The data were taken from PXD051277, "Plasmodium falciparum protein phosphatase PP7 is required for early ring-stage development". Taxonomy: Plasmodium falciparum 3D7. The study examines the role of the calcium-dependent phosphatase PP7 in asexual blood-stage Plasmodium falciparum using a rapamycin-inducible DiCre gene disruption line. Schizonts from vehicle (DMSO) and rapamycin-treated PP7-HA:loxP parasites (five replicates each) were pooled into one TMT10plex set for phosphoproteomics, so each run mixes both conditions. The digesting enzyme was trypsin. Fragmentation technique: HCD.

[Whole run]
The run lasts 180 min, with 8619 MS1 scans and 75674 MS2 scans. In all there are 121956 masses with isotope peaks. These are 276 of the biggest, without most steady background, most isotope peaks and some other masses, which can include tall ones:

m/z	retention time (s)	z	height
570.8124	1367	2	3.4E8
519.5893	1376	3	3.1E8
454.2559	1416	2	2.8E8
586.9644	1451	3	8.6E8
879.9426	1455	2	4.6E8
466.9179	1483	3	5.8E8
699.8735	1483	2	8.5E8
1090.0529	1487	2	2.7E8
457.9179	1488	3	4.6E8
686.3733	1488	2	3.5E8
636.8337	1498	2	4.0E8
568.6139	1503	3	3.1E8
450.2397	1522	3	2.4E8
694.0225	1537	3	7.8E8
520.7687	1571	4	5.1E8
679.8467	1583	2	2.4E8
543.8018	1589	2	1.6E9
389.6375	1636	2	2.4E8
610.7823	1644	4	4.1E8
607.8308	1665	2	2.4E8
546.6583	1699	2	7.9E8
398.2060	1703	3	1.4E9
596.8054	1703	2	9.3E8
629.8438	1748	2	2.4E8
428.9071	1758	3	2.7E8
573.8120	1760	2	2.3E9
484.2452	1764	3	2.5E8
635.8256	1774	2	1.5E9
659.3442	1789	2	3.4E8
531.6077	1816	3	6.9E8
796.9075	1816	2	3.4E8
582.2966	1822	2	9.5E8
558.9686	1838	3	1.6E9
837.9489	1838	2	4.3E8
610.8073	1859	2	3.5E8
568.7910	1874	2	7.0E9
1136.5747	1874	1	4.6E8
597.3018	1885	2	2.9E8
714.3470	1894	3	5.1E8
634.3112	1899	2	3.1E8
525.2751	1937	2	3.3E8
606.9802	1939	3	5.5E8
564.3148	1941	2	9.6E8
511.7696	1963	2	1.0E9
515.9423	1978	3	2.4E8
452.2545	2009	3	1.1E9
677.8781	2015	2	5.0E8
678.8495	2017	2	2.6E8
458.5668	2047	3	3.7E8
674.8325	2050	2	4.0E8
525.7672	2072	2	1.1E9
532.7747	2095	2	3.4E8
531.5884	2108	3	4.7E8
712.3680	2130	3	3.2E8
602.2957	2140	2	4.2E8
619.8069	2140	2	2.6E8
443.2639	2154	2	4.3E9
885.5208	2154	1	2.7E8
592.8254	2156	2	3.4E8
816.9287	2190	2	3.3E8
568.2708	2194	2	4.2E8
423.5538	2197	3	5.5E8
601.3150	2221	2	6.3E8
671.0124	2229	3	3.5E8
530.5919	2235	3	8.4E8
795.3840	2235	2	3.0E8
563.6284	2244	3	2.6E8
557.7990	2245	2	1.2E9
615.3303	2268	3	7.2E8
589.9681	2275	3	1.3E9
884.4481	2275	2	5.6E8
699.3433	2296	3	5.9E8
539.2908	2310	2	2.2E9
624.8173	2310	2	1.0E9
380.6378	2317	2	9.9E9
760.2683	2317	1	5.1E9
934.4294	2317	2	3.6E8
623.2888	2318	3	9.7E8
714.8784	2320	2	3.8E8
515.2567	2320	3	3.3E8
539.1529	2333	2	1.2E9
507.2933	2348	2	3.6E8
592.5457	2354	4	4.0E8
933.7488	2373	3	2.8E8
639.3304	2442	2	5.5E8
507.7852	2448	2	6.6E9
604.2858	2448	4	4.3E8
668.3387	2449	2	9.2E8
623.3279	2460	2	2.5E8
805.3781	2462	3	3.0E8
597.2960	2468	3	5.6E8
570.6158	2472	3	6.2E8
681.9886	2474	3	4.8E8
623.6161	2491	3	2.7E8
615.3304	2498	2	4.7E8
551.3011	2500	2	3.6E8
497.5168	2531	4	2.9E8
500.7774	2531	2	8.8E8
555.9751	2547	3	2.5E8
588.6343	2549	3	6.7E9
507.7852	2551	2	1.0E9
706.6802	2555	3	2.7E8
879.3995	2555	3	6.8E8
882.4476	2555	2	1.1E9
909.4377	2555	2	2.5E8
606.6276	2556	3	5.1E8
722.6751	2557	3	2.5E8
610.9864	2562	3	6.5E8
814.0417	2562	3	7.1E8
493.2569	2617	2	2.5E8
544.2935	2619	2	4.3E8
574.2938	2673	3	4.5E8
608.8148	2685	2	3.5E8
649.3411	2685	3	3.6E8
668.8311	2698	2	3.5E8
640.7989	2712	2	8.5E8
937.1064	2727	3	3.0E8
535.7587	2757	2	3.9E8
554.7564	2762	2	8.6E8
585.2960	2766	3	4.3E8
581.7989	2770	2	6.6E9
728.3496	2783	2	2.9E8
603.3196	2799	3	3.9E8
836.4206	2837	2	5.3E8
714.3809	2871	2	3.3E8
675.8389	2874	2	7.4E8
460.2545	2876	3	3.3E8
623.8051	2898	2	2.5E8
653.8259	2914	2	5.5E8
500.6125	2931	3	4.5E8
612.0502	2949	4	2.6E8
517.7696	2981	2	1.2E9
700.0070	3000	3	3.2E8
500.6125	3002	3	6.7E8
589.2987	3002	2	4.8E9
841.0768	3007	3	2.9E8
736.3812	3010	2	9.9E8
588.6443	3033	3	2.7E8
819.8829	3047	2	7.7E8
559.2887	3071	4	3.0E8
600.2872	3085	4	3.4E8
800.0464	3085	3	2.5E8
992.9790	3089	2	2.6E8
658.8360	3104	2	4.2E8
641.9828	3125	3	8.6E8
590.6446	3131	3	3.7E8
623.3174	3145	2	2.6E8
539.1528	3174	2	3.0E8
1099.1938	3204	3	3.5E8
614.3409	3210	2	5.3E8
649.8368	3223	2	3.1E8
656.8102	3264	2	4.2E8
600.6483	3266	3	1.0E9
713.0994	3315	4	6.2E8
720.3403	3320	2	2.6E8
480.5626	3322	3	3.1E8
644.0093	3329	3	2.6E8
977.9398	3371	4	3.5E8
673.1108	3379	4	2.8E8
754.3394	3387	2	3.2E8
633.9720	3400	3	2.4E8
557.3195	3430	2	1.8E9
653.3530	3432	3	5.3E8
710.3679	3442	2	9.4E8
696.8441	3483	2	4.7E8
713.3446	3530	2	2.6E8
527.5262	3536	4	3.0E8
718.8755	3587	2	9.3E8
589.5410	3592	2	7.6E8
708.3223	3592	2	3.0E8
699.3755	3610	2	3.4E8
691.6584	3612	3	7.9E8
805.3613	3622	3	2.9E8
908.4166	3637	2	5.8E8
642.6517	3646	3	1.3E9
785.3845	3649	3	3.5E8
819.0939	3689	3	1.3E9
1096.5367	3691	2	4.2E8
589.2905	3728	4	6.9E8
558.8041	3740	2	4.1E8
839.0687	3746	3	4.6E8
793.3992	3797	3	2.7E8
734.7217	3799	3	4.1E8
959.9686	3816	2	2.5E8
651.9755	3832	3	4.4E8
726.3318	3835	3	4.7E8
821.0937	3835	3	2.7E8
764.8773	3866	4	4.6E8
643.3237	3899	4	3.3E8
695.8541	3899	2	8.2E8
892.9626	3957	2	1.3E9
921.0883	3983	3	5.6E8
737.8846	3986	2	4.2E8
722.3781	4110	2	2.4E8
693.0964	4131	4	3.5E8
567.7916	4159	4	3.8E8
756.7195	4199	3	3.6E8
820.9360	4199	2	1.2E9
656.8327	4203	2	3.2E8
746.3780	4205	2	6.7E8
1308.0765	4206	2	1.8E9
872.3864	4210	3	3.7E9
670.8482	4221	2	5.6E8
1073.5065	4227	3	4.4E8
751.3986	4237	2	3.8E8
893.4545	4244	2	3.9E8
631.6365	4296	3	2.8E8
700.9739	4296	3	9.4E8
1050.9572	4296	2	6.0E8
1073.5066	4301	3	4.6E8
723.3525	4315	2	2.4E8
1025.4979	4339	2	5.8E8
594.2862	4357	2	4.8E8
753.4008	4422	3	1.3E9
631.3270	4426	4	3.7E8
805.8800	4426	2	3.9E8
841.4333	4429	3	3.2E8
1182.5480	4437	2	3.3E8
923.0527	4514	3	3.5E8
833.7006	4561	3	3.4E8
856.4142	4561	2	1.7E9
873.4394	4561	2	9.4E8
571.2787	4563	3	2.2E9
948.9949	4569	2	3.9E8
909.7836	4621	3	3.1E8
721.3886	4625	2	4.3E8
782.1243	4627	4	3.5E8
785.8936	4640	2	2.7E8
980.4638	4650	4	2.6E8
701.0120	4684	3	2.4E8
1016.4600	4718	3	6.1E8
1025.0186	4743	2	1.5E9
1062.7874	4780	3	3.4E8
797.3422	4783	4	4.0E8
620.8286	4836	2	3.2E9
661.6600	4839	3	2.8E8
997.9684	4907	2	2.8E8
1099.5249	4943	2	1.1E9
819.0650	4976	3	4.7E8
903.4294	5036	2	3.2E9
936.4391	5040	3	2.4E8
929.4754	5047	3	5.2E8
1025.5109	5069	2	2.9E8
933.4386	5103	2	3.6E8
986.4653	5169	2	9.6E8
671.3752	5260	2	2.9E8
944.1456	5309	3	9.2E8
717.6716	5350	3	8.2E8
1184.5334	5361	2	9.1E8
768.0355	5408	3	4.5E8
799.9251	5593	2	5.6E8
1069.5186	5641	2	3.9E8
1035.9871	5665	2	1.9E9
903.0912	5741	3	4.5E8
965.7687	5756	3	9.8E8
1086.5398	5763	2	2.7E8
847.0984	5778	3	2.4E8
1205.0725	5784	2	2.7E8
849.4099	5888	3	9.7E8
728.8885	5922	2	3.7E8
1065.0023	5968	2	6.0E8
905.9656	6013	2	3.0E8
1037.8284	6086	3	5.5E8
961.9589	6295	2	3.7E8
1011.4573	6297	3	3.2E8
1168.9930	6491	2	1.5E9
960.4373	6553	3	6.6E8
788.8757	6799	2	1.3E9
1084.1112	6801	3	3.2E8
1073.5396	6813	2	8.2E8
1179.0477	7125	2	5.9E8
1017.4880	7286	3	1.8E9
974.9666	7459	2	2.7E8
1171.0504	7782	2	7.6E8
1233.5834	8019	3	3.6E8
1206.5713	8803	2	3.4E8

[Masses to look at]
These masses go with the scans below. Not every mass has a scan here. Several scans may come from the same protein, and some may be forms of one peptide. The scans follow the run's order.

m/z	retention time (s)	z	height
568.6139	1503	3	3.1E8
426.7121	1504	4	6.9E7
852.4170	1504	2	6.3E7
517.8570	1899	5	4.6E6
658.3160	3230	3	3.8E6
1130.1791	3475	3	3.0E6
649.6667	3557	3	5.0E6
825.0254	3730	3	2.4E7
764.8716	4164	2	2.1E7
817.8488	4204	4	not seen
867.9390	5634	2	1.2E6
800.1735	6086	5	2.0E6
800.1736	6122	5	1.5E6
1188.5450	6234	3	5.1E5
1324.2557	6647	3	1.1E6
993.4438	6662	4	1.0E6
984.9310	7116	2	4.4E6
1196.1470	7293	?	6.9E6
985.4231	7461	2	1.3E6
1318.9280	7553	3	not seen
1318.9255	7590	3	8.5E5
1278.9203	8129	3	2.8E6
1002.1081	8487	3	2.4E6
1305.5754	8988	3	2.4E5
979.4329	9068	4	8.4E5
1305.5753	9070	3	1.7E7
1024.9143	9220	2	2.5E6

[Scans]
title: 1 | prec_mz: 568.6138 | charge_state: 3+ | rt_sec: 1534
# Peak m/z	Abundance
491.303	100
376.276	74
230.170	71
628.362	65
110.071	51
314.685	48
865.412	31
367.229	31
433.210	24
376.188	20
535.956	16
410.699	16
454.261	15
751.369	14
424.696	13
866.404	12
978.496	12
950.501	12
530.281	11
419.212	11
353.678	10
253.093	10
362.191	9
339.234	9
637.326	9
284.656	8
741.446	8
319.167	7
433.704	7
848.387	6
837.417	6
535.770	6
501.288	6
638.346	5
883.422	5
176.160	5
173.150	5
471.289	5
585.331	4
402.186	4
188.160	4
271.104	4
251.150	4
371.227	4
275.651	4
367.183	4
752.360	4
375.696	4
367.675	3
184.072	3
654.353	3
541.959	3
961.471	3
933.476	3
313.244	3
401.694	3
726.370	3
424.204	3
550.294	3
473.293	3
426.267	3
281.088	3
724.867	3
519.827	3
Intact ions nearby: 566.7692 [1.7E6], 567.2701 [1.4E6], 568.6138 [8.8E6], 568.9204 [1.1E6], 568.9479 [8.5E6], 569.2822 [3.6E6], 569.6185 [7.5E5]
Explained peaks: 376.276: y1, 491.303: y2, 628.362: y3, 314.685: y3^2, 741.446: y4, 371.227: y4^2, 367.229: b1, 454.261: b2, 284.656: b3^2, 473.293: y2-18, 550.294: b3-18, 275.651: b3-18^2, 637.326: b4-98, 319.167: b4-98^2, 751.369: b5-98, 376.188: b5-98^2, 865.412: b6-98, 433.210: b6-98^2, 978.496: b7-98, 339.234: a1, 426.267: a2, 535.956: prec-98^3, 251.150: int LH, 253.093: int HD, 110.071: imm. H, 230.170: intact tag
Proposed peptides:
* [+229.1629]-HSNS[+79.9663]NNLHDK[+229.1629]	95%
Protein: Uncharacterized protein (PF3D7_1312800, Q8IEJ4)

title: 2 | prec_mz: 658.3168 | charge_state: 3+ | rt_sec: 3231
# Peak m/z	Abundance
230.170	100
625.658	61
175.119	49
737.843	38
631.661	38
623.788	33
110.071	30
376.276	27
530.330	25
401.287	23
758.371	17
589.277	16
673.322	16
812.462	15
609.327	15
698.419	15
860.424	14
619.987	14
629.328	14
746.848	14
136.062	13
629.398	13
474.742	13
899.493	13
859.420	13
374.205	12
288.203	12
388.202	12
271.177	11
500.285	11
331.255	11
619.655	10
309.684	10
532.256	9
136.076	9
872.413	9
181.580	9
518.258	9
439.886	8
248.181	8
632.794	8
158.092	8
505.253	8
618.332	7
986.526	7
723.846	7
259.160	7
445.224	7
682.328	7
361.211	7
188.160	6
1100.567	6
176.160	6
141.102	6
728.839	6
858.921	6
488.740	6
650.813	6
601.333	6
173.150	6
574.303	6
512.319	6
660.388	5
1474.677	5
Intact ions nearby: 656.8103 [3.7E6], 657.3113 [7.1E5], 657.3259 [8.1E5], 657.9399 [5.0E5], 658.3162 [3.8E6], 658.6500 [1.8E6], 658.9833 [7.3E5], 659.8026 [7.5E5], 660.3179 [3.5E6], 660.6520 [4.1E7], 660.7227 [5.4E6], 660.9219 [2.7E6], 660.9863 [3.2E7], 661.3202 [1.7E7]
Explained peaks: 175.119: y1, 288.203: y2, 401.287: y3, 530.330: y4, 629.398: y5, 361.211: b1, 259.160: b2^2, 388.202: b4^2, 445.224: b5^2, 488.740: b6^2, 532.256: b7^2, 589.277: b8^2, 158.092: y1-17, 271.177: y2-17, 512.319: y4-18, 698.419: y6-98, 812.462: y7-98, 899.493: y8-98, 986.526: y9-98, 1100.567: y10-98, 500.285: b2-17, 629.328: b3-17, 758.371: b4-17, 872.413: b5-17, 623.788: b9-98^2, 673.322: b10-98^2, 1474.677: b11-98, 737.843: b11-98^2, 625.658: prec-98^3, 230.170: intact tag
Proposed peptides:
* [+229.1629]-MREENSSNS[+79.9663]VEIIR	99%
Protein: Uncharacterized protein (PF3D7_1312800, Q8IEJ4)

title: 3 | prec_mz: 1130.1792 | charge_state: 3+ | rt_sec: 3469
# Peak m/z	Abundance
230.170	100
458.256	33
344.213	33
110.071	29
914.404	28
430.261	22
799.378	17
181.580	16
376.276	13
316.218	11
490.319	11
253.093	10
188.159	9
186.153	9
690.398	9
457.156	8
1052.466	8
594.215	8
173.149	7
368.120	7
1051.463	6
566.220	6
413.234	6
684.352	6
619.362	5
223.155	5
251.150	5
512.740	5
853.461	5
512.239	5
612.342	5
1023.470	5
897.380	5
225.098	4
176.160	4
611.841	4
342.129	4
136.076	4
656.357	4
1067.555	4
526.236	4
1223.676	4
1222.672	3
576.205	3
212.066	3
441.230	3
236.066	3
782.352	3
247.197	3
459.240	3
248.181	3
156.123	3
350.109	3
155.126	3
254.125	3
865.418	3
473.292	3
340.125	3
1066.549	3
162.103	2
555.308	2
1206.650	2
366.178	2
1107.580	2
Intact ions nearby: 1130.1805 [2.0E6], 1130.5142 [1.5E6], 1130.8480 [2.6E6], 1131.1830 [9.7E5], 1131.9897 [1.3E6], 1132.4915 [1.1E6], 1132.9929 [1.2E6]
Explained peaks: 376.276: y1, 490.319: y2, 619.362: y3, 690.398: y4, 853.461: y5, 1222.672: y8, 611.841: y8^2, 344.213: b1, 458.256: b2, 555.308: b3, 684.352: b4, 799.378: b5, 914.404: b6, 1051.463: b7, 526.236: b7^2, 473.292: y2-17, 441.230: b2-17, 782.352: b5-17, 897.380: b6-17, 316.218: a1, 430.261: a2, 656.357: a4, 1023.470: a7, 223.155: int HI-28, 225.098: int DH-28, 251.150: int HI, 253.093: int DH, 342.129: int PED, 366.178: int DHI, 368.120: int DDH, 457.156: int PEDD, 594.215: int PEDDH, 110.071: imm. H, 136.076: imm. Y, 230.170: intact tag, 612.342: y8^2+i, 1052.466: b7+i, 1223.676: y8+i
Proposed peptides:
* [+229.1629]-NNPEDDHITNNNY[+79.9663]SNDVNRYAENK[+229.1629]	40%
* [+229.1629]-NNPEDDHITNNNYS[+79.9663]NDVNRYAENK[+229.1629]	30%
* [+229.1629]-NNPEDDHIT[+79.9663]NNNYSNDVNRYAENK[+229.1629]	30%
Protein: Uncharacterized protein (PF3D7_1312800, Q8IEJ4)

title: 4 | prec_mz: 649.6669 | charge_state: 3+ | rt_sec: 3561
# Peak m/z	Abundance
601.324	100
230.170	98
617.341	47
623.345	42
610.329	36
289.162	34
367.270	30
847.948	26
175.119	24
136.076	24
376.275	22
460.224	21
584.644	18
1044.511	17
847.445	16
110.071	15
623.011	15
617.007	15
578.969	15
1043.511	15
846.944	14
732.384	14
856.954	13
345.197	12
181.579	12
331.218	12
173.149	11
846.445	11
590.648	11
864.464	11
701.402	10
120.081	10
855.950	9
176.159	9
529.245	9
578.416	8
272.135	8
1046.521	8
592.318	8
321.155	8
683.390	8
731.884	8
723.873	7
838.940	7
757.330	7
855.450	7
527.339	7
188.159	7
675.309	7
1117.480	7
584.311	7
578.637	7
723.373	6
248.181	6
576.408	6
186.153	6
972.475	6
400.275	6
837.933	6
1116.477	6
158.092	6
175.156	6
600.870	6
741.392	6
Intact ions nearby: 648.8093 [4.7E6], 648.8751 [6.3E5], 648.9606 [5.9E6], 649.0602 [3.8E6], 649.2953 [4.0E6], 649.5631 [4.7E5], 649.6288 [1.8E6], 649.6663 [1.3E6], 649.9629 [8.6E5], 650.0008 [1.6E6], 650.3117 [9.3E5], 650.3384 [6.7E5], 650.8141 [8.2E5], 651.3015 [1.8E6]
Explained peaks: 376.275: y1, 367.270: y2^2, 345.197: b1, 460.224: b2, 529.245: b3-98, 757.330: b5-98, 1116.477: b8-98, 617.007: prec-98^3, 230.170: intact tag, 1117.480: b8-98+i
Proposed peptides:
* [+229.1629]-DDS[+79.9663]NNIMDK[+229.1629]K[+229.1629]	90%
Protein: Uncharacterized protein (PF3D7_1312800, Q8IEJ4)

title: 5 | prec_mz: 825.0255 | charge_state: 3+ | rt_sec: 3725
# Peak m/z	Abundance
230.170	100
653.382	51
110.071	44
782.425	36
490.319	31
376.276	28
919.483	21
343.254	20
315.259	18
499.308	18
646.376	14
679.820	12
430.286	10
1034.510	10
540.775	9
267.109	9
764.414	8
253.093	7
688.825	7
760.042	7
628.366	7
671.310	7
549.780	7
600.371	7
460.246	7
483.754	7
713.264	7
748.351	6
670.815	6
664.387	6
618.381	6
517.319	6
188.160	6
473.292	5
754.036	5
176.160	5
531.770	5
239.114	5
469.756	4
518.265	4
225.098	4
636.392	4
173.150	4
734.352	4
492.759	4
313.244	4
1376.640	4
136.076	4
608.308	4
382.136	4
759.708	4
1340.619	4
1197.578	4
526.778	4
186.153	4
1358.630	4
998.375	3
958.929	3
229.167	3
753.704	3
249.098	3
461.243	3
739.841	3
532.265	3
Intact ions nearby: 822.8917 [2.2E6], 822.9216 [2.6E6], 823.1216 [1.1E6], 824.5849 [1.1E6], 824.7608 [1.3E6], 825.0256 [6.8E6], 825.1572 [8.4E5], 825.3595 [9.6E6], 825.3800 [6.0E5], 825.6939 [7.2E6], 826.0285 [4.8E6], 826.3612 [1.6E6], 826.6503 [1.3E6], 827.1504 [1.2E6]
Explained peaks: 376.276: y1, 490.319: y2, 653.382: y3, 782.425: y4, 919.483: y5, 460.246: y5^2, 1034.510: y6, 343.254: b1, 430.286: b2, 517.319: b3, 664.387: b4, 473.292: y2-17, 764.414: y4-18, 499.308: b3-18, 646.376: b4-18, 492.759: b7-98^2, 549.780: b8-98^2, 315.259: a1, 636.392: a4, 225.098: int DH-28, 239.114: int HE-28, 249.098: int HE-18, 253.093: int DH, 267.109: int HE, 382.136: int DHE, 110.071: imm. H, 136.076: imm. Y, 230.170: intact tag
Proposed peptides:
* [+229.1629]-ISSFHS[+79.9663]NNY[+79.9663]DHEYNK[+229.1629]	98%
Protein: Uncharacterized protein (PF3D7_1312800, Q8IEJ4)

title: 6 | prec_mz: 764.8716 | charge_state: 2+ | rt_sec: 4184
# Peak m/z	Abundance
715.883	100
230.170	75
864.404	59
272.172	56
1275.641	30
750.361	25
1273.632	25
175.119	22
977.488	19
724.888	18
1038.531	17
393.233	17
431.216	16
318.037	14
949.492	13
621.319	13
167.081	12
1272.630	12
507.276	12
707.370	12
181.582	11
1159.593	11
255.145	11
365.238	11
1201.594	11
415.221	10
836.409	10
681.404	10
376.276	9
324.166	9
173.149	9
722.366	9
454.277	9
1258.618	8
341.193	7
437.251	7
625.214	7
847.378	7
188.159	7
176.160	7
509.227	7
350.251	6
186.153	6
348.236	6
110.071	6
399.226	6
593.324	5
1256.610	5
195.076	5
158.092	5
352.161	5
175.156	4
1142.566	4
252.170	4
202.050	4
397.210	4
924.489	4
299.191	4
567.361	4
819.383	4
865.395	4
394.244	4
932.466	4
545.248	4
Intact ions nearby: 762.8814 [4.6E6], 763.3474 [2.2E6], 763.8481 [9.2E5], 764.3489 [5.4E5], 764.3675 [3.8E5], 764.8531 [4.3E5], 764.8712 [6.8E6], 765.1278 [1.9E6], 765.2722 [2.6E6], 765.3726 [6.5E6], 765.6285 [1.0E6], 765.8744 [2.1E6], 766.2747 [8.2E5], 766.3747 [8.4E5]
Explained peaks: 175.119: y1, 272.172: y2, 393.233: b1, 507.276: b2, 621.319: b3, 750.361: b4, 864.404: b5, 977.488: b6, 158.092: y1-17, 255.145: y2-17, 341.193: y3-98, 454.277: y4-98, 567.361: y5-98, 324.166: y5-18^2, 681.404: y6-98, 924.489: y8-98, 1038.531: y9-98, 847.378: b5-17, 1159.593: b8-98, 365.238: a1, 593.324: a3, 722.366: a4, 836.409: a5, 949.492: a6, 715.883: prec-98^2, 230.170: intact tag
Proposed peptides:
* [+229.1629]-YNNENILS[+79.9663]PR	99%
Protein: Uncharacterized protein (PF3D7_1312800, Q8IEJ4)

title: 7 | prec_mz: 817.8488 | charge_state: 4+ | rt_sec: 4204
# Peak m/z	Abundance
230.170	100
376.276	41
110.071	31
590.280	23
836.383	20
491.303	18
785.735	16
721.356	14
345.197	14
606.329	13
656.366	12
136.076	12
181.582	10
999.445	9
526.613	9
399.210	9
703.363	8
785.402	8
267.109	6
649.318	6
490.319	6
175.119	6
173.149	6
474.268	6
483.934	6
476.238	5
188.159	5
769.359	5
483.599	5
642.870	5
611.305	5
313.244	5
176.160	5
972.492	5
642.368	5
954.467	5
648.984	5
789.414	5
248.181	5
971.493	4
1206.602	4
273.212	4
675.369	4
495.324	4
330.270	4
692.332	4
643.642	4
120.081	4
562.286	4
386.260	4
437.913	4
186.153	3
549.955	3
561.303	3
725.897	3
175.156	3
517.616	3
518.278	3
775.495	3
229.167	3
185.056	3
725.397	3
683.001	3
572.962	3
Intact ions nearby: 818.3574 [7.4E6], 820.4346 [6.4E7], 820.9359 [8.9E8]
Explained peaks: 376.276: y1, 491.303: y2, 606.329: y3, 721.356: y4, 836.383: y5, 999.445: y6, 345.197: b1, 476.238: b2, 590.280: b3, 703.363: b4, 954.467: b6, 656.366: b7^2, 437.913: b7^3, 483.599: b8^3, 789.414: b9^2, 526.613: b9^3, 562.286: a3, 675.369: a4, 267.109: int HE, 495.324: int HK[+229.1629], 110.071: imm. H, 136.076: imm. Y, 230.170: intact tag, 483.934: b8^3+i
Proposed peptides:
* [+229.1629]-DMNINHK[+229.1629]HES[+79.9663]S[+79.9663]DNEYDDDDK[+229.1629]	95%
Protein: Uncharacterized protein (PF3D7_1312800, Q8IEJ4)

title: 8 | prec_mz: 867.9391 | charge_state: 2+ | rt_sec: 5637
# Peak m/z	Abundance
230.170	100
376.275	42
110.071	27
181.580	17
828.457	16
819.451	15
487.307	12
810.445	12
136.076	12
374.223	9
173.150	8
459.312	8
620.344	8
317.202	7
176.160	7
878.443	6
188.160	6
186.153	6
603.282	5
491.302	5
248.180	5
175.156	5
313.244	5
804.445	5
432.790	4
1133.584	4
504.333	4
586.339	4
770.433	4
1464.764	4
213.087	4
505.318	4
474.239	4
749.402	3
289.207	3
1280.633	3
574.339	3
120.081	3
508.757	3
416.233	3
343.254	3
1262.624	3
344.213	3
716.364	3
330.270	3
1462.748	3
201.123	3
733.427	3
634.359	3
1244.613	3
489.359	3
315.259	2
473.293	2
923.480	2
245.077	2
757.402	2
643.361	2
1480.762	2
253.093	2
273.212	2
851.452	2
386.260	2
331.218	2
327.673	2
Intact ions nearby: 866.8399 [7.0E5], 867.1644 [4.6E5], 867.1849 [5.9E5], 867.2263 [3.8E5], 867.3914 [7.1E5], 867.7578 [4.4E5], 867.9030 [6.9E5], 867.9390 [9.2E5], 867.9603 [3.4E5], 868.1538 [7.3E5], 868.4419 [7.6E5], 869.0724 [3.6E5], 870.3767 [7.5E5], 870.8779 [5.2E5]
Explained peaks: 376.275: y1, 491.302: y2, 620.344: y3, 733.427: y4, 317.202: b1, 374.223: b2, 487.307: b3, 574.339: b4, 473.293: y2-18, 643.361: b5-98, 757.402: b6-98, 289.207: a1, 459.312: a3, 120.081: imm. F, 230.170: intact tag
Proposed peptides:
* [+229.1629]-SGISS[+79.9663]NFIEDK[+229.1629]	95%
Protein: Uncharacterized protein (PF3D7_1312800, Q8IEJ4)

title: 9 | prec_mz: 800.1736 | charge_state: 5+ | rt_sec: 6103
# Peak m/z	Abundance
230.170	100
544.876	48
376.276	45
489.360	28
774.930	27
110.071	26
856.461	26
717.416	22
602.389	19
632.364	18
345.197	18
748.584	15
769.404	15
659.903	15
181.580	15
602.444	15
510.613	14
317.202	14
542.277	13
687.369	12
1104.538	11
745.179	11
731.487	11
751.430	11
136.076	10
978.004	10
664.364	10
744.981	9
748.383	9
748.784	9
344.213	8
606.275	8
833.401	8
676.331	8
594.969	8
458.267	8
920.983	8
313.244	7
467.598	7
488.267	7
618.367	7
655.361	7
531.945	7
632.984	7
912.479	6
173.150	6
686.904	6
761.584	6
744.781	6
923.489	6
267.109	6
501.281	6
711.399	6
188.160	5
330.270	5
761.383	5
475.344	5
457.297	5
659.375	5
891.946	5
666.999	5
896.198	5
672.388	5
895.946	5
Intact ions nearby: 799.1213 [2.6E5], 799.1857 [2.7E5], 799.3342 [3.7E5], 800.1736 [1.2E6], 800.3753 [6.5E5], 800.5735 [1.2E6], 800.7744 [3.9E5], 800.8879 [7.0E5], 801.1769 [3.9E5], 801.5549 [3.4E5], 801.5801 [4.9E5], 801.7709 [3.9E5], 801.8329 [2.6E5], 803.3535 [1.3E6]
Explained peaks: 376.276: y1, 489.360: y2, 602.444: y3, 731.487: y4, 544.876: y5^2, 602.389: y6^2, 659.903: y7^2, 717.416: y8^2, 774.930: y9^2, 856.461: y10^2, 920.983: y11^2, 978.004: y12^2, 345.197: b1, 606.275: b3, 833.401: b5, 664.364: b7^2, 531.945: b9^3, 542.277: b3-64, 769.404: b5-64, 655.361: b7-18^2, 317.202: a1, 267.109: int HE, 110.071: imm. H, 136.076: imm. Y, 230.170: intact tag
Proposed peptides:
* [+229.1629]-DM[+15.9949]NINHK[+229.1629]HES[+79.9663]S[+79.9663]DNEYDDDDK[+229.1629]EIIK[+229.1629]	95%
Protein: Uncharacterized protein (PF3D7_1312800, Q8IEJ4)

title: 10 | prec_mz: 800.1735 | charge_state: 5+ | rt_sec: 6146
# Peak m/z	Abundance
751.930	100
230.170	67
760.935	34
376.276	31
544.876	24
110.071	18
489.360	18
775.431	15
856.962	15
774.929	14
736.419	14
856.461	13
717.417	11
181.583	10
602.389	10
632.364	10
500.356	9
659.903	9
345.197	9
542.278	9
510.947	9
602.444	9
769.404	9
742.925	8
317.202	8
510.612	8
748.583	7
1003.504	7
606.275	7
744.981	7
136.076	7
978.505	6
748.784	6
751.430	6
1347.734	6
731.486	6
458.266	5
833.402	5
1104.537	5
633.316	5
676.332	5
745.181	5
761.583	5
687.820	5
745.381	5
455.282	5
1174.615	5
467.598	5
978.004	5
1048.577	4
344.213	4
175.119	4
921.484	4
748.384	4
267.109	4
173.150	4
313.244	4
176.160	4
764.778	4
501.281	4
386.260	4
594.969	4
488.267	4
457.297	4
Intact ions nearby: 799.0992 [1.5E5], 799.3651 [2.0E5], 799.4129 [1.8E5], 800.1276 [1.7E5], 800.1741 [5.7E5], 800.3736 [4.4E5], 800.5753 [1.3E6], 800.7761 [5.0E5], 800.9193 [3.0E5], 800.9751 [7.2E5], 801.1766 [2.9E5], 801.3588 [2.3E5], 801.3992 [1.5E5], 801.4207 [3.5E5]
Same precursor as scan 9. The peaks in common include scan 9's y4, y5^2, y6^2, y7^2, y8^2, y9^2, y10^2 and y12^2.
Explained peaks: 376.276: y1, 489.360: y2, 602.444: y3, 731.486: y4, 544.876: y5^2, 602.389: y6^2, 659.903: y7^2, 717.417: y8^2, 774.929: y9^2, 856.461: y10^2, 978.004: y12^2, 345.197: b1, 606.275: b3, 833.402: b5, 542.278: b3-64, 769.404: b5-64, 317.202: a1, 110.071: imm. H, 136.076: imm. Y, 230.170: intact tag, 775.431: y9^2+i, 856.962: y10^2+i, 978.505: y12^2+i
Proposed peptides:
* [+229.1629]-DM[+15.9949]NINHK[+229.1629]HES[+79.9663]S[+79.9663]DNEYDDDDK[+229.1629]EIIK[+229.1629]	95%
Protein: Uncharacterized protein (PF3D7_1312800, Q8IEJ4)

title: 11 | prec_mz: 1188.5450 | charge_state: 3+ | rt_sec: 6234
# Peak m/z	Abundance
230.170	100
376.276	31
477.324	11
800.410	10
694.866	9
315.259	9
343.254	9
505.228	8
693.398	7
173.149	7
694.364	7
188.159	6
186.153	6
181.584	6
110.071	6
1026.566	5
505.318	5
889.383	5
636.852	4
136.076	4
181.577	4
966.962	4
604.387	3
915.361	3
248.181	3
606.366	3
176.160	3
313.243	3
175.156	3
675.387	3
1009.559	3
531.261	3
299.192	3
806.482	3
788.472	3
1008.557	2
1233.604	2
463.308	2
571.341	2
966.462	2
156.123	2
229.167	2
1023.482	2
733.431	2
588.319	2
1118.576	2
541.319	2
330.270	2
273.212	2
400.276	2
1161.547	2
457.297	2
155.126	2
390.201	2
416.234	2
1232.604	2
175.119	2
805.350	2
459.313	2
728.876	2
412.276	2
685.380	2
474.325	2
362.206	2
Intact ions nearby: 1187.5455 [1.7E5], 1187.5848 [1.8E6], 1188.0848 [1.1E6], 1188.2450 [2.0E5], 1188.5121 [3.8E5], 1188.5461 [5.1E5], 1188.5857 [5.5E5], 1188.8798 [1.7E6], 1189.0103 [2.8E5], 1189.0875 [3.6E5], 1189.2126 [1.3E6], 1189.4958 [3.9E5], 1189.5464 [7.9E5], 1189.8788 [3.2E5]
Explained peaks: 376.276: y1, 477.324: y2, 606.366: y3, 693.398: y4, 806.482: y5, 1026.566: y7, 343.254: b1, 400.276: b2, 457.297: b3, 571.341: b4, 685.380: b5, 800.410: b6, 636.852: b8^2, 694.364: b9^2, 459.313: y2-18, 675.387: y4-18, 788.472: y5-18, 1008.557: y7-18, 728.876: b10-98^2, 966.462: b14-98^2, 1023.482: b15-98^2, 315.259: a1, 588.319: int DK[+229.1629]D, 136.076: imm. Y, 230.170: intact tag, 694.866: b9^2+i, 966.962: b14-98^2+i, 1009.559: y7-18+i
Proposed peptides:
* [+229.1629]-IGGNNDK[+229.1629]DDS[+79.9663]LSC[+57.0215]DNIS[+79.9663]NGYLSETK[+229.1629]	85%
* [+229.1629]-IGGNNDK[+229.1629]DDSLS[+79.9663]C[+57.0215]DNIS[+79.9663]NGYLSETK[+229.1629]	10%
Protein: Uncharacterized protein (PF3D7_1312800, Q8IEJ4)

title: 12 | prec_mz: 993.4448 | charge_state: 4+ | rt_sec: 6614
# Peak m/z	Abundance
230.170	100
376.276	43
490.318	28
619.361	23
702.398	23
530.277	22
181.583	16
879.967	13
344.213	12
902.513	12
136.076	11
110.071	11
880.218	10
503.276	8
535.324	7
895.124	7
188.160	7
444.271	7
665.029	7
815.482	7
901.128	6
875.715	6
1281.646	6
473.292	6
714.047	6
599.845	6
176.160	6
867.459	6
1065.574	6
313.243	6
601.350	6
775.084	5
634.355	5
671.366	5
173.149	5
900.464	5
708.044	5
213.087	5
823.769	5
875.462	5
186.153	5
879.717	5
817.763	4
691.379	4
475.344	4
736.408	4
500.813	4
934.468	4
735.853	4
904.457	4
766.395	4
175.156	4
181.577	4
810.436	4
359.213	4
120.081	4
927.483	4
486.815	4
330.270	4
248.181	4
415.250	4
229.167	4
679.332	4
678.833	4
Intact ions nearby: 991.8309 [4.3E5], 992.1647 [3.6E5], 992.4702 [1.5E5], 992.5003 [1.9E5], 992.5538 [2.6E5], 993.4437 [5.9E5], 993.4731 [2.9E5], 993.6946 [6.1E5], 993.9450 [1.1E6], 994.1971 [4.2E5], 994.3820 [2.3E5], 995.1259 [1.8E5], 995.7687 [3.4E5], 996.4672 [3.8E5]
Explained peaks: no ion series assigned
Proposed peptides: not identified

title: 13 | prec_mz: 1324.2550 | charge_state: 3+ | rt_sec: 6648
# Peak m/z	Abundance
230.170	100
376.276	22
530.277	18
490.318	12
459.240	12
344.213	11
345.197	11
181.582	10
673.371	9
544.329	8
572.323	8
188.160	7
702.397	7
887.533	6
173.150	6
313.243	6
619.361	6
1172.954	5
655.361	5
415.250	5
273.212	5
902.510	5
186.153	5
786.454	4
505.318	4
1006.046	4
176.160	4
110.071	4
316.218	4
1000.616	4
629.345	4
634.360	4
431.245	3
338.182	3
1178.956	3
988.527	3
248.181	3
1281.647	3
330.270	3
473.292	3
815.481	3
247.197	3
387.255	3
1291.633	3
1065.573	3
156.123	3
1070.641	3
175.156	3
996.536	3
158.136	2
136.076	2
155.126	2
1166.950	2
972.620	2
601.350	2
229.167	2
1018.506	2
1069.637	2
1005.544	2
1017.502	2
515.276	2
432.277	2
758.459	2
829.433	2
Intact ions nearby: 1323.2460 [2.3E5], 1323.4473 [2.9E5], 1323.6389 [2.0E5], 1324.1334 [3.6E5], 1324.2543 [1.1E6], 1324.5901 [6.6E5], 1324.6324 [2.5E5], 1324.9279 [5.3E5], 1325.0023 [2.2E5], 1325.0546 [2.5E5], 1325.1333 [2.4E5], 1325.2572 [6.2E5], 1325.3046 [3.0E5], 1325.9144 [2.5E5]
Explained peaks: no ion series assigned
Proposed peptides: not identified

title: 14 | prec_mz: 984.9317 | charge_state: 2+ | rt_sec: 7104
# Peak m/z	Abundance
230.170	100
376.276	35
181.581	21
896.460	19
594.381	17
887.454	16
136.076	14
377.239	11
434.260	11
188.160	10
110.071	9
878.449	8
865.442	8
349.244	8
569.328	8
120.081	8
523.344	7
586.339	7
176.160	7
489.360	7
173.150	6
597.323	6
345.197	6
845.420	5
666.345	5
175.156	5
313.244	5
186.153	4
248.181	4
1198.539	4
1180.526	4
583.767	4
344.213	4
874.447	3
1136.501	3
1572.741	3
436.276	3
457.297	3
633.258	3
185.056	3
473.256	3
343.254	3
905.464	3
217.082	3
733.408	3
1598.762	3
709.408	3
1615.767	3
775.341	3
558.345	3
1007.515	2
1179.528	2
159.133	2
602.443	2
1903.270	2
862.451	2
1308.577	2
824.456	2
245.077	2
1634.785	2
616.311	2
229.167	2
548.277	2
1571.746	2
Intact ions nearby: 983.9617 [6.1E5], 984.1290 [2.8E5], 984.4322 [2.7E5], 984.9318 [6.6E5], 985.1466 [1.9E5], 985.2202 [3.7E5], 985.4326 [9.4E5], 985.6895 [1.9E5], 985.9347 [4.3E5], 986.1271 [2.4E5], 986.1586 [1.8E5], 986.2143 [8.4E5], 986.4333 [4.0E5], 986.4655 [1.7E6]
Explained peaks: 376.276: y1, 523.344: y2, 594.381: y3, 709.408: y4, 377.239: b1, 434.260: b2, 597.323: b3, 666.345: b4-98, 349.244: a1, 569.328: a3, 120.081: imm. F, 136.076: imm. Y, 230.170: intact tag
Proposed peptides:
* [+229.1629]-FGYS[+79.9663]TS[+79.9663]NNDAFK[+229.1629]	50%
* [+229.1629]-FGYS[+79.9663]T[+79.9663]SNNDAFK[+229.1629]	35%
* [+229.1629]-FGYST[+79.9663]S[+79.9663]NNDAFK[+229.1629]	10%
Protein: Uncharacterized protein (PF3D7_1312800, Q8IEJ4)

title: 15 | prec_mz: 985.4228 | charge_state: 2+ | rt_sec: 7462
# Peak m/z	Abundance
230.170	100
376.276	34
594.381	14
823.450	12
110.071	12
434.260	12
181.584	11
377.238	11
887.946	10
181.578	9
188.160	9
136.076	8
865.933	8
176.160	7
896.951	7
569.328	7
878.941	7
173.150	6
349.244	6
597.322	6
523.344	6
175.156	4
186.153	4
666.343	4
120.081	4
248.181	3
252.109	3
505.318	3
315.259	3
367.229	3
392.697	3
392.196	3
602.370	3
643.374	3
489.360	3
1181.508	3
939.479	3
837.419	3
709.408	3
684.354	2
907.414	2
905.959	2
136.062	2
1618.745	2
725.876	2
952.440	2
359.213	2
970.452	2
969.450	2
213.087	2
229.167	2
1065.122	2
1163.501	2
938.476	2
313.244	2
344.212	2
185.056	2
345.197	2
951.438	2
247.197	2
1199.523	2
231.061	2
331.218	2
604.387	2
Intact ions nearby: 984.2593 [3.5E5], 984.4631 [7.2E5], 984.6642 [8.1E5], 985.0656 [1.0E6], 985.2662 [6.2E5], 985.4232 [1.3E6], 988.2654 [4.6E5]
Explained peaks: 376.276: y1, 523.344: y2, 594.381: y3, 709.408: y4, 823.450: y5, 938.476: y6, 377.238: b1, 434.260: b2, 597.322: b3, 684.354: b4, 666.343: b4-18, 349.244: a1, 569.328: a3, 120.081: imm. F, 136.076: imm. Y, 230.170: intact tag
Proposed peptides:
* [+229.1629]-FGYST[+79.9663]S[+79.9663]N[+0.9840]NDAFK[+229.1629]	85%
Protein: Uncharacterized protein (PF3D7_1312800, Q8IEJ4)

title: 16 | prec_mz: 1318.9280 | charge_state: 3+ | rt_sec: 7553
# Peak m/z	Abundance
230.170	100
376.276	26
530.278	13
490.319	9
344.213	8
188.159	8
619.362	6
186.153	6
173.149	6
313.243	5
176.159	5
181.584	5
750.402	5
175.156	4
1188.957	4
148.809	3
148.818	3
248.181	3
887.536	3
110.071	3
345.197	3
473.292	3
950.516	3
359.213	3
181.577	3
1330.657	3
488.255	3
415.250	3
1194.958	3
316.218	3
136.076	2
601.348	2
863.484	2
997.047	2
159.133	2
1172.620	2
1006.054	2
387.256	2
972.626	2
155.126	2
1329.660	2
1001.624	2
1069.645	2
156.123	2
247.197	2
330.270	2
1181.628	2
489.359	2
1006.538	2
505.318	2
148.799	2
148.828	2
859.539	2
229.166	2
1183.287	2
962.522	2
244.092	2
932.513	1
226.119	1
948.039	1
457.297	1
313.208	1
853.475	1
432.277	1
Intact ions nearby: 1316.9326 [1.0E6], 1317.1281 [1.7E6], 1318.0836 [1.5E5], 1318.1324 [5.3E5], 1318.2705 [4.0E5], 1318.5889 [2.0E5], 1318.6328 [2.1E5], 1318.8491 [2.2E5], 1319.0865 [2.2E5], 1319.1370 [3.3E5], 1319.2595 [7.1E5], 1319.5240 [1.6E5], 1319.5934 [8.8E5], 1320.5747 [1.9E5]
Explained peaks: 376.276: y1, 490.319: y2, 619.362: y3, 750.402: y4, 863.484: y5, 950.516: y6, 1329.660: y9, 344.213: b1, 415.250: b2, 530.278: b3, 887.536: b4, 473.292: y2-17, 601.348: y3-18, 932.513: y6-18, 1069.645: b6-98, 316.218: a1, 387.256: a2, 859.539: a4, 136.076: imm. Y, 230.170: intact tag, 1330.657: y9+i
Proposed peptides:
* [+229.1629]-NADK[+229.1629]LS[+79.9663]ES[+79.9663]NS[+79.9663]S[+79.9663]K[+229.1629]DEISEYSLMENK[+229.1629]	45%
* [+229.1629]-NADK[+229.1629]LS[+79.9663]ES[+79.9663]NSS[+79.9663]K[+229.1629]DEIS[+79.9663]EYSLMENK[+229.1629]	5%
* [+229.1629]-NADK[+229.1629]LS[+79.9663]ES[+79.9663]NS[+79.9663]SK[+229.1629]DEIS[+79.9663]EYSLMENK[+229.1629]	5%
* [+229.1629]-NADK[+229.1629]LS[+79.9663]ESNS[+79.9663]S[+79.9663]K[+229.1629]DEIS[+79.9663]EYSLMENK[+229.1629]	5%
Protein: Uncharacterized protein (PF3D7_1312800, Q8IEJ4), if the peptide is right

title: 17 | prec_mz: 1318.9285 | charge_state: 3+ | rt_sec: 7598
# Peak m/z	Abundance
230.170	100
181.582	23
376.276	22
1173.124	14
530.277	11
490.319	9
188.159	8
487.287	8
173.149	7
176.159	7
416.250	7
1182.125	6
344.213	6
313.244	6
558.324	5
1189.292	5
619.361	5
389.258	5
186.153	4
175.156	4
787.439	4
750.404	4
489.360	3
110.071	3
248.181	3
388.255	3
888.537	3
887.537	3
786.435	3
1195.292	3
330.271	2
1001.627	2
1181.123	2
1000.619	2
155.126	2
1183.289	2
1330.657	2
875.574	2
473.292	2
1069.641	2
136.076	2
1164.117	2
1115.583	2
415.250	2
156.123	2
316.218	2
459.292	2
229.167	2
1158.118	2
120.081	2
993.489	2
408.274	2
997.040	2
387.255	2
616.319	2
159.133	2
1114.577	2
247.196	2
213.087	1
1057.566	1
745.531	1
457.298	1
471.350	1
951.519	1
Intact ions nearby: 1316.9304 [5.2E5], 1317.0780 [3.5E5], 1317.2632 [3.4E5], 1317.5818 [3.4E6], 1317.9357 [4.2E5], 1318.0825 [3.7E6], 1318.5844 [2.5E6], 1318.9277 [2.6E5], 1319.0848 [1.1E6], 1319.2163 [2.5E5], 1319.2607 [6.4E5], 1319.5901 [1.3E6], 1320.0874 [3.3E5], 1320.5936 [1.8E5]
Explained peaks: no ion series assigned
Proposed peptides: unassigned

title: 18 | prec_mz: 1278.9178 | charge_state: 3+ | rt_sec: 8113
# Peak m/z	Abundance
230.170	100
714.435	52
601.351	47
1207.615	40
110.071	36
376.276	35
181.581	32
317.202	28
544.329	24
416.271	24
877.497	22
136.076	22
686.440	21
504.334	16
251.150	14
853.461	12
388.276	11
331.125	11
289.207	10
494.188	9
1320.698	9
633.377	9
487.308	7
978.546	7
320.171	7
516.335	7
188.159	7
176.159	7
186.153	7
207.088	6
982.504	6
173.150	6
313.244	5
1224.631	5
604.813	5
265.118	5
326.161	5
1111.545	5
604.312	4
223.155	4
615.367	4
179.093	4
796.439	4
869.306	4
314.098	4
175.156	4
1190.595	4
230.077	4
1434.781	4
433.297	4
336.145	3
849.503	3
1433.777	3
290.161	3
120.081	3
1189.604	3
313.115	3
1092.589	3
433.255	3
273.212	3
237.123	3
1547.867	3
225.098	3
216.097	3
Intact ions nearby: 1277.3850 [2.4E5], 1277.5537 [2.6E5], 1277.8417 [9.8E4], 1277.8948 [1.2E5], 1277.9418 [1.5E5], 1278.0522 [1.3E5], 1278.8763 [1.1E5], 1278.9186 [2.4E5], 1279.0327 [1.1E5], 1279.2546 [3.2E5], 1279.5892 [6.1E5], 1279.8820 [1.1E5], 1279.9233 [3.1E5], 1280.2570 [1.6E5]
Explained peaks: 376.276: y1, 504.334: y2, 633.377: y3, 796.439: y4, 853.461: y5, 982.504: y6, 1111.545: y7, 1224.631: y8, 317.202: b1, 416.271: b2, 544.329: b3, 601.351: b4, 714.435: b5, 877.497: b6, 978.546: b7, 1092.589: b8, 1207.615: b9, 1320.698: b10, 1433.777: b11, 487.308: y2-17, 615.367: y3-18, 604.312: y8-17^2, 1189.604: b9-18, 1190.595: b9-17, 289.207: a1, 388.276: a2, 516.335: a3, 686.440: a5, 849.503: a6, 216.097: int TN, 223.155: int LH-28, 230.077: int ND, 237.123: int YT-28, 251.150: int LH, 265.118: int YT, 313.115: int TND-18, 331.125: int TND, 494.188: int YTND, 110.071: imm. H, 120.081: imm. F, 136.076: imm. Y, 230.170: intact tag, 604.813: y8-17^2+i, 1434.781: b11+i
Proposed peptides:
* [+229.1629]-SVQGIYTNDIILHS[+79.9663]FSDES[+79.9663]DLEEGYEQK[+229.1629]	35%
* [+229.1629]-SVQGIYTNDIILHS[+79.9663]FS[+79.9663]DESDLEEGYEQK[+229.1629]	35%
* [+229.1629]-SVQGIYTNDIILHSFS[+79.9663]DES[+79.9663]DLEEGYEQK[+229.1629]	30%
Protein: Uncharacterized protein (PF3D7_1312800, Q8IEJ4)

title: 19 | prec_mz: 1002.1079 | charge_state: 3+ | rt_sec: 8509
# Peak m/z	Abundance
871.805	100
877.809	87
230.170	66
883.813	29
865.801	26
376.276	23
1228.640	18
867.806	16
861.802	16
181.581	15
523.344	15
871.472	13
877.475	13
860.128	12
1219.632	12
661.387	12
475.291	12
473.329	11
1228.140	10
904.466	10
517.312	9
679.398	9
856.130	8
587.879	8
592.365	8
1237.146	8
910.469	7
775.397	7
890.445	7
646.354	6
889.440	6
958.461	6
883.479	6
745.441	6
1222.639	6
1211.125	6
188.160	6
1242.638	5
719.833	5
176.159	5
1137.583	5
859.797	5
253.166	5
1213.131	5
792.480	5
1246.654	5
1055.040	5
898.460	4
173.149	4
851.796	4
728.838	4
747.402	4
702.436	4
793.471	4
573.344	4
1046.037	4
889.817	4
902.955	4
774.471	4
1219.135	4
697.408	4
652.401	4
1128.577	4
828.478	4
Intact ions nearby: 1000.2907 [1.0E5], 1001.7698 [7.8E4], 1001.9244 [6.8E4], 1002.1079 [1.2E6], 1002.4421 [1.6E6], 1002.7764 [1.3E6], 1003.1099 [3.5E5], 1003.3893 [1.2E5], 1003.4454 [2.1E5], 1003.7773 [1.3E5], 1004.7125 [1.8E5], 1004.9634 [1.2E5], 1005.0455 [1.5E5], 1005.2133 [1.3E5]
Explained peaks: 376.276: y1, 523.344: y2, 517.312: b2, 646.354: b3, 775.397: b4, 889.440: b5, 592.365: y3-98, 679.398: y4-98, 792.480: y5-98, 587.879: y8-98^2, 652.401: y9-98^2, 958.461: b6-98, 747.402: a4, 230.170: intact tag
Proposed peptides:
* [+229.1629]-MREENS[+79.9663]S[+79.9663]NS[+79.9663]VEIIRLSS[+79.9663]FK[+229.1629]	85%
* [+229.1629]-MREENS[+79.9663]S[+79.9663]NS[+79.9663]VEIIRLS[+79.9663]SFK[+229.1629]	10%
Protein: Uncharacterized protein (PF3D7_1312800, Q8IEJ4)

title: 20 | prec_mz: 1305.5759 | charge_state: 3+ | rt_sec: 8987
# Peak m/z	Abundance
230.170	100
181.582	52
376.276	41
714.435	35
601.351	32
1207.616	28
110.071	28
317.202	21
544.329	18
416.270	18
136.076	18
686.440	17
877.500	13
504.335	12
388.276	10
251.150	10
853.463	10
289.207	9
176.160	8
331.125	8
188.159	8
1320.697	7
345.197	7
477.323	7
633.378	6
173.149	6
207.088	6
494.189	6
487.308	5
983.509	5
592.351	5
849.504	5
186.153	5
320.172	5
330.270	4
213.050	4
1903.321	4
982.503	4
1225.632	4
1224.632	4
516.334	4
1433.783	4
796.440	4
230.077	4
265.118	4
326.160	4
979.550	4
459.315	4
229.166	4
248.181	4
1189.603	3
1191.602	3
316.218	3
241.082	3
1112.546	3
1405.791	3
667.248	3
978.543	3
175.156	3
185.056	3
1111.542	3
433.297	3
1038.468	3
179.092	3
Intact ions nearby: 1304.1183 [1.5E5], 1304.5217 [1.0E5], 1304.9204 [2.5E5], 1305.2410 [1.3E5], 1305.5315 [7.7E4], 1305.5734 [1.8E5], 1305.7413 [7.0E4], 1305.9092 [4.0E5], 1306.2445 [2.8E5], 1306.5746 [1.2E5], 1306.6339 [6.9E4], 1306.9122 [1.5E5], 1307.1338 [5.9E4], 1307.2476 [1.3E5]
Explained peaks: 376.276: y1, 504.335: y2, 633.378: y3, 796.440: y4, 853.463: y5, 982.503: y6, 1111.542: y7, 1224.632: y8, 317.202: b1, 416.270: b2, 544.329: b3, 601.351: b4, 714.435: b5, 877.500: b6, 978.543: b7, 1207.616: b9, 1320.697: b10, 1433.783: b11, 487.308: y2-17, 1189.603: b9-18, 289.207: a1, 388.276: a2, 516.334: a3, 686.440: a5, 849.504: a6, 1405.791: a11, 230.077: int ND, 251.150: int LH, 265.118: int YT, 331.125: int TND, 494.189: int YTND, 110.071: imm. H, 136.076: imm. Y, 230.170: intact tag, 979.550: b7+i, 983.509: y6+i, 1112.546: y7+i, 1225.632: y8+i
Proposed peptides:
* [+229.1629]-SVQGIYTNDIILHS[+79.9663]FS[+79.9663]DES[+79.9663]DLEEGYEQK[+229.1629]	90%
Protein: Uncharacterized protein (PF3D7_1312800, Q8IEJ4)

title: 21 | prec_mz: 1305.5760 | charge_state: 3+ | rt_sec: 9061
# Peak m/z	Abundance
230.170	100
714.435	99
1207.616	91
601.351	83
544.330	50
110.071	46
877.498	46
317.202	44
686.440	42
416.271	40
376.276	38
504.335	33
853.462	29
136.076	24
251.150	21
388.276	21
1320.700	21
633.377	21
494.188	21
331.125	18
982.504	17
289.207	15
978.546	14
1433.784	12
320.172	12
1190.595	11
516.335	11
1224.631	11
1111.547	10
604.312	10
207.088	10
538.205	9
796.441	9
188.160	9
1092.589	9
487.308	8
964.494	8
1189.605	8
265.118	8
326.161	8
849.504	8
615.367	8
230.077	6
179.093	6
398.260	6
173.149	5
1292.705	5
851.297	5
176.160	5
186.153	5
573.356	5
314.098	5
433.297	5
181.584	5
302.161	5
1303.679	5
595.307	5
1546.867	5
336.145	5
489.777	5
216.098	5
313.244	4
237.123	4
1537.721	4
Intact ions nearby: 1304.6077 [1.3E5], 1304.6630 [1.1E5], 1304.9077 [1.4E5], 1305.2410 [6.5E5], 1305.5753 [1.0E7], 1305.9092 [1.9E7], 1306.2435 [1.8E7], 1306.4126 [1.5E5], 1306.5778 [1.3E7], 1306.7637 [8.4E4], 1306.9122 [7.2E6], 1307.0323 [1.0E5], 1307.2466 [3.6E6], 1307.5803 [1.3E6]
Same precursor as scan 20. Shared peaks include that scan's y1, y2, y3, y4, y5, y6, y7 and y8.
Explained peaks: 376.276: y1, 504.335: y2, 633.377: y3, 796.441: y4, 853.462: y5, 982.504: y6, 1111.547: y7, 1224.631: y8, 317.202: b1, 416.271: b2, 544.330: b3, 601.351: b4, 714.435: b5, 877.498: b6, 978.546: b7, 1092.589: b8, 1207.616: b9, 1320.700: b10, 1433.784: b11, 1546.867: b12, 487.308: y2-17, 615.367: y3-18, 964.494: y6-18, 604.312: y8-17^2, 1537.721: y11-98, 398.260: b2-18, 1189.605: b9-18, 1190.595: b9-17, 1303.679: b10-17, 289.207: a1, 388.276: a2, 516.335: a3, 573.356: a4, 686.440: a5, 849.504: a6, 1292.705: a10, 216.098: int TN, 230.077: int ND, 237.123: int YT-28, 251.150: int LH, 265.118: int YT, 331.125: int TND, 494.188: int YTND, 110.071: imm. H, 136.076: imm. Y, 230.170: intact tag
Proposed peptides:
* [+229.1629]-SVQGIYTNDIILHS[+79.9663]FS[+79.9663]DES[+79.9663]DLEEGYEQK[+229.1629]	95%
Protein: Uncharacterized protein (PF3D7_1312800, Q8IEJ4)

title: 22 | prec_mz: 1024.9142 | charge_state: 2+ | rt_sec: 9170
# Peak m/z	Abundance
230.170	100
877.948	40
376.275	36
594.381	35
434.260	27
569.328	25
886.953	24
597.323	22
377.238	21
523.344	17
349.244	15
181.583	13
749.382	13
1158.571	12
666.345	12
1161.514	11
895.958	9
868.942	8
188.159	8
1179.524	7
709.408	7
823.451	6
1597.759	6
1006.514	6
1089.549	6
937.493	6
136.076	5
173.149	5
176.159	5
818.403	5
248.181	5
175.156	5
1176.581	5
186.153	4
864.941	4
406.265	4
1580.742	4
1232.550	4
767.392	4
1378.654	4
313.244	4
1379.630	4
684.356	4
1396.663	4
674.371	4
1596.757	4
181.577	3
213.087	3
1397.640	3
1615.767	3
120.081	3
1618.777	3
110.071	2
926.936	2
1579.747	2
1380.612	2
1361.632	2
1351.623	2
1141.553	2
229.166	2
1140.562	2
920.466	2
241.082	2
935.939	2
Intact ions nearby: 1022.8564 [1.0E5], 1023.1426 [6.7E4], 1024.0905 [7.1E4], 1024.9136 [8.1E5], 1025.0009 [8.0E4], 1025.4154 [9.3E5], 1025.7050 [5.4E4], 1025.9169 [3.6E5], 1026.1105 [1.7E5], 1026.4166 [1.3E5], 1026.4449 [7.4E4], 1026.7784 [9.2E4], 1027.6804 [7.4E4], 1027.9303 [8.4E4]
Compared with scan 15, this peptide measures about 78.98 Da heavier. Shared peaks include that scan's b1, b2, b3, y1, y2, y3, y4 and y5.
Explained peaks: 376.275: y1, 523.344: y2, 594.381: y3, 709.408: y4, 823.451: y5, 937.493: y6, 377.238: b1, 434.260: b2, 597.323: b3, 920.466: y6-17, 1006.514: y7-98, 666.345: b4-98, 349.244: a1, 406.265: a2, 569.328: a3, 120.081: imm. F, 136.076: imm. Y, 230.170: intact tag
Proposed peptides:
* [+229.1629]-FGYS[+79.9663]T[+79.9663]S[+79.9663]NNDAFK[+229.1629]	99%
Protein: Uncharacterized protein (PF3D7_1312800, Q8IEJ4)

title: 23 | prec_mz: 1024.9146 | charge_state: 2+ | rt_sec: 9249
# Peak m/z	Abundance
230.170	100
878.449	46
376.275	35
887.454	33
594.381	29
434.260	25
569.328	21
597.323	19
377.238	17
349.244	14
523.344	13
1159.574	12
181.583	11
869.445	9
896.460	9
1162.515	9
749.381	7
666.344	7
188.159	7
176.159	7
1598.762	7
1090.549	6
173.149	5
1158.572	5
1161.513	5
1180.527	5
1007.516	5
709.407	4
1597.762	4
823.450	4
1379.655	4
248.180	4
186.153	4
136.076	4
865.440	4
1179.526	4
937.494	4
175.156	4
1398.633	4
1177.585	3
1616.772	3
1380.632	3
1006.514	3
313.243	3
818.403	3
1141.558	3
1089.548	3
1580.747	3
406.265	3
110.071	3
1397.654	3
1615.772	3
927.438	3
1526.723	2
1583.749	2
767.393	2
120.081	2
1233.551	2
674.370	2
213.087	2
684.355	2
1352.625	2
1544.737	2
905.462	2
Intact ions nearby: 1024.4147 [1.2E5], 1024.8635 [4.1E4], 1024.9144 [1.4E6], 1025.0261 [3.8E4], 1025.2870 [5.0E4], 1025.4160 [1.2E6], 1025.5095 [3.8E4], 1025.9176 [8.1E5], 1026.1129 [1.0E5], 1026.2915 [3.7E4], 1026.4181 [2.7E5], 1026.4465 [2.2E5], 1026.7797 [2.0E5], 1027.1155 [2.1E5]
The same precursor as scan 22. Shared peaks include scan 22's b2, b3, y1, y2, y3, y4, y5 and y6.
Explained peaks: 376.275: y1, 523.344: y2, 594.381: y3, 709.407: y4, 823.450: y5, 937.494: y6, 377.238: b1, 434.260: b2, 597.323: b3, 1006.514: y7-98, 666.344: b4-98, 349.244: a1, 406.265: a2, 569.328: a3, 120.081: imm. F, 136.076: imm. Y, 230.170: intact tag
Proposed peptides:
* [+229.1629]-FGYS[+79.9663]T[+79.9663]S[+79.9663]NNDAFK[+229.1629]	98%
Protein: Uncharacterized protein (PF3D7_1312800, Q8IEJ4)

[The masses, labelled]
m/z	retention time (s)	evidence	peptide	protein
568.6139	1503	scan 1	[+229.1629]-HSNS[+79.9663]NNLHDK[+229.1629]	Uncharacterized protein (Q8IEJ4)
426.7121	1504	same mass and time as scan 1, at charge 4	[+229.1629]-HSNS[+79.9663]NNLHDK[+229.1629]	Uncharacterized protein (Q8IEJ4)
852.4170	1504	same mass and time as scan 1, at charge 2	[+229.1629]-HSNS[+79.9663]NNLHDK[+229.1629]	Uncharacterized protein (Q8IEJ4)
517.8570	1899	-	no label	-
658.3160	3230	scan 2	[+229.1629]-MREENSSNS[+79.9663]VEIIR	Uncharacterized protein (Q8IEJ4)
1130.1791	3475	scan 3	[+229.1629]-NNPEDDHITNNNY[+79.9663]SNDVNRYAENK[+229.1629] (site uncertain)	Uncharacterized protein (Q8IEJ4)
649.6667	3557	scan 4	[+229.1629]-DDS[+79.9663]NNIMDK[+229.1629]K[+229.1629]	Uncharacterized protein (Q8IEJ4)
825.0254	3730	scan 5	[+229.1629]-ISSFHS[+79.9663]NNY[+79.9663]DHEYNK[+229.1629]	Uncharacterized protein (Q8IEJ4)
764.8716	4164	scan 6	[+229.1629]-YNNENILS[+79.9663]PR	Uncharacterized protein (Q8IEJ4)
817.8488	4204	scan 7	[+229.1629]-DMNINHK[+229.1629]HES[+79.9663]S[+79.9663]DNEYDDDDK[+229.1629]	Uncharacterized protein (Q8IEJ4)
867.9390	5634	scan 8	[+229.1629]-SGISS[+79.9663]NFIEDK[+229.1629]	Uncharacterized protein (Q8IEJ4)
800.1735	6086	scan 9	[+229.1629]-DM[+15.9949]NINHK[+229.1629]HES[+79.9663]S[+79.9663]DNEYDDDDK[+229.1629]EIIK[+229.1629]	Uncharacterized protein (Q8IEJ4)
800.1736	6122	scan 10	[+229.1629]-DM[+15.9949]NINHK[+229.1629]HES[+79.9663]S[+79.9663]DNEYDDDDK[+229.1629]EIIK[+229.1629]	Uncharacterized protein (Q8IEJ4)
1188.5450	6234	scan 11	[+229.1629]-IGGNNDK[+229.1629]DDS[+79.9663]LSC[+57.0215]DNIS[+79.9663]NGYLSETK[+229.1629] (site uncertain)	Uncharacterized protein (Q8IEJ4)
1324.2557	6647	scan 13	no label	-
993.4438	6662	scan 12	no label	-
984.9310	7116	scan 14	[+229.1629]-FGYS[+79.9663]TS[+79.9663]NNDAFK[+229.1629] (site uncertain)	Uncharacterized protein (Q8IEJ4)
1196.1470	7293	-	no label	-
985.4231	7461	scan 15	[+229.1629]-FGYST[+79.9663]S[+79.9663]N[+0.9840]NDAFK[+229.1629]	Uncharacterized protein (Q8IEJ4)
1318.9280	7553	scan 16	[+229.1629]-NADK[+229.1629]LS[+79.9663]ES[+79.9663]NS[+79.9663]S[+79.9663]K[+229.1629]DEISEYSLMENK[+229.1629] (only a guess)	Uncharacterized protein (Q8IEJ4), if the peptide is right
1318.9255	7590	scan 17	no label	-
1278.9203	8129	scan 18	[+229.1629]-SVQGIYTNDIILHS[+79.9663]FSDES[+79.9663]DLEEGYEQK[+229.1629] (site uncertain)	Uncharacterized protein (Q8IEJ4)
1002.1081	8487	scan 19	[+229.1629]-MREENS[+79.9663]S[+79.9663]NS[+79.9663]VEIIRLSS[+79.9663]FK[+229.1629] (site uncertain)	Uncharacterized protein (Q8IEJ4)
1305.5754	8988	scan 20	[+229.1629]-SVQGIYTNDIILHS[+79.9663]FS[+79.9663]DES[+79.9663]DLEEGYEQK[+229.1629]	Uncharacterized protein (Q8IEJ4)
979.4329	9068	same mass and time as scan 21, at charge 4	[+229.1629]-SVQGIYTNDIILHS[+79.9663]FS[+79.9663]DES[+79.9663]DLEEGYEQK[+229.1629]	Uncharacterized protein (Q8IEJ4)
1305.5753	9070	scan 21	[+229.1629]-SVQGIYTNDIILHS[+79.9663]FS[+79.9663]DES[+79.9663]DLEEGYEQK[+229.1629]	Uncharacterized protein (Q8IEJ4)
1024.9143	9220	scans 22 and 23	[+229.1629]-FGYS[+79.9663]T[+79.9663]S[+79.9663]NNDAFK[+229.1629]	Uncharacterized protein (Q8IEJ4)

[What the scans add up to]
- Scans 1, 2, 3, 4, 5, 6, 7, 8, 9, 10, 11, 14, 15, 18, 19, 20, 21, 22 and 23: 13 peptides of Uncharacterized protein (PF3D7_1312800, Q8IEJ4). These scans cover residues 1857-1884, 2042-2051, 2059-2104, 2150-2159, 2195-2218, 2229-2243, 2248-2258, 2270-2288 and 2298-2322 of its 2361 residues. Scan 16 may belong here too.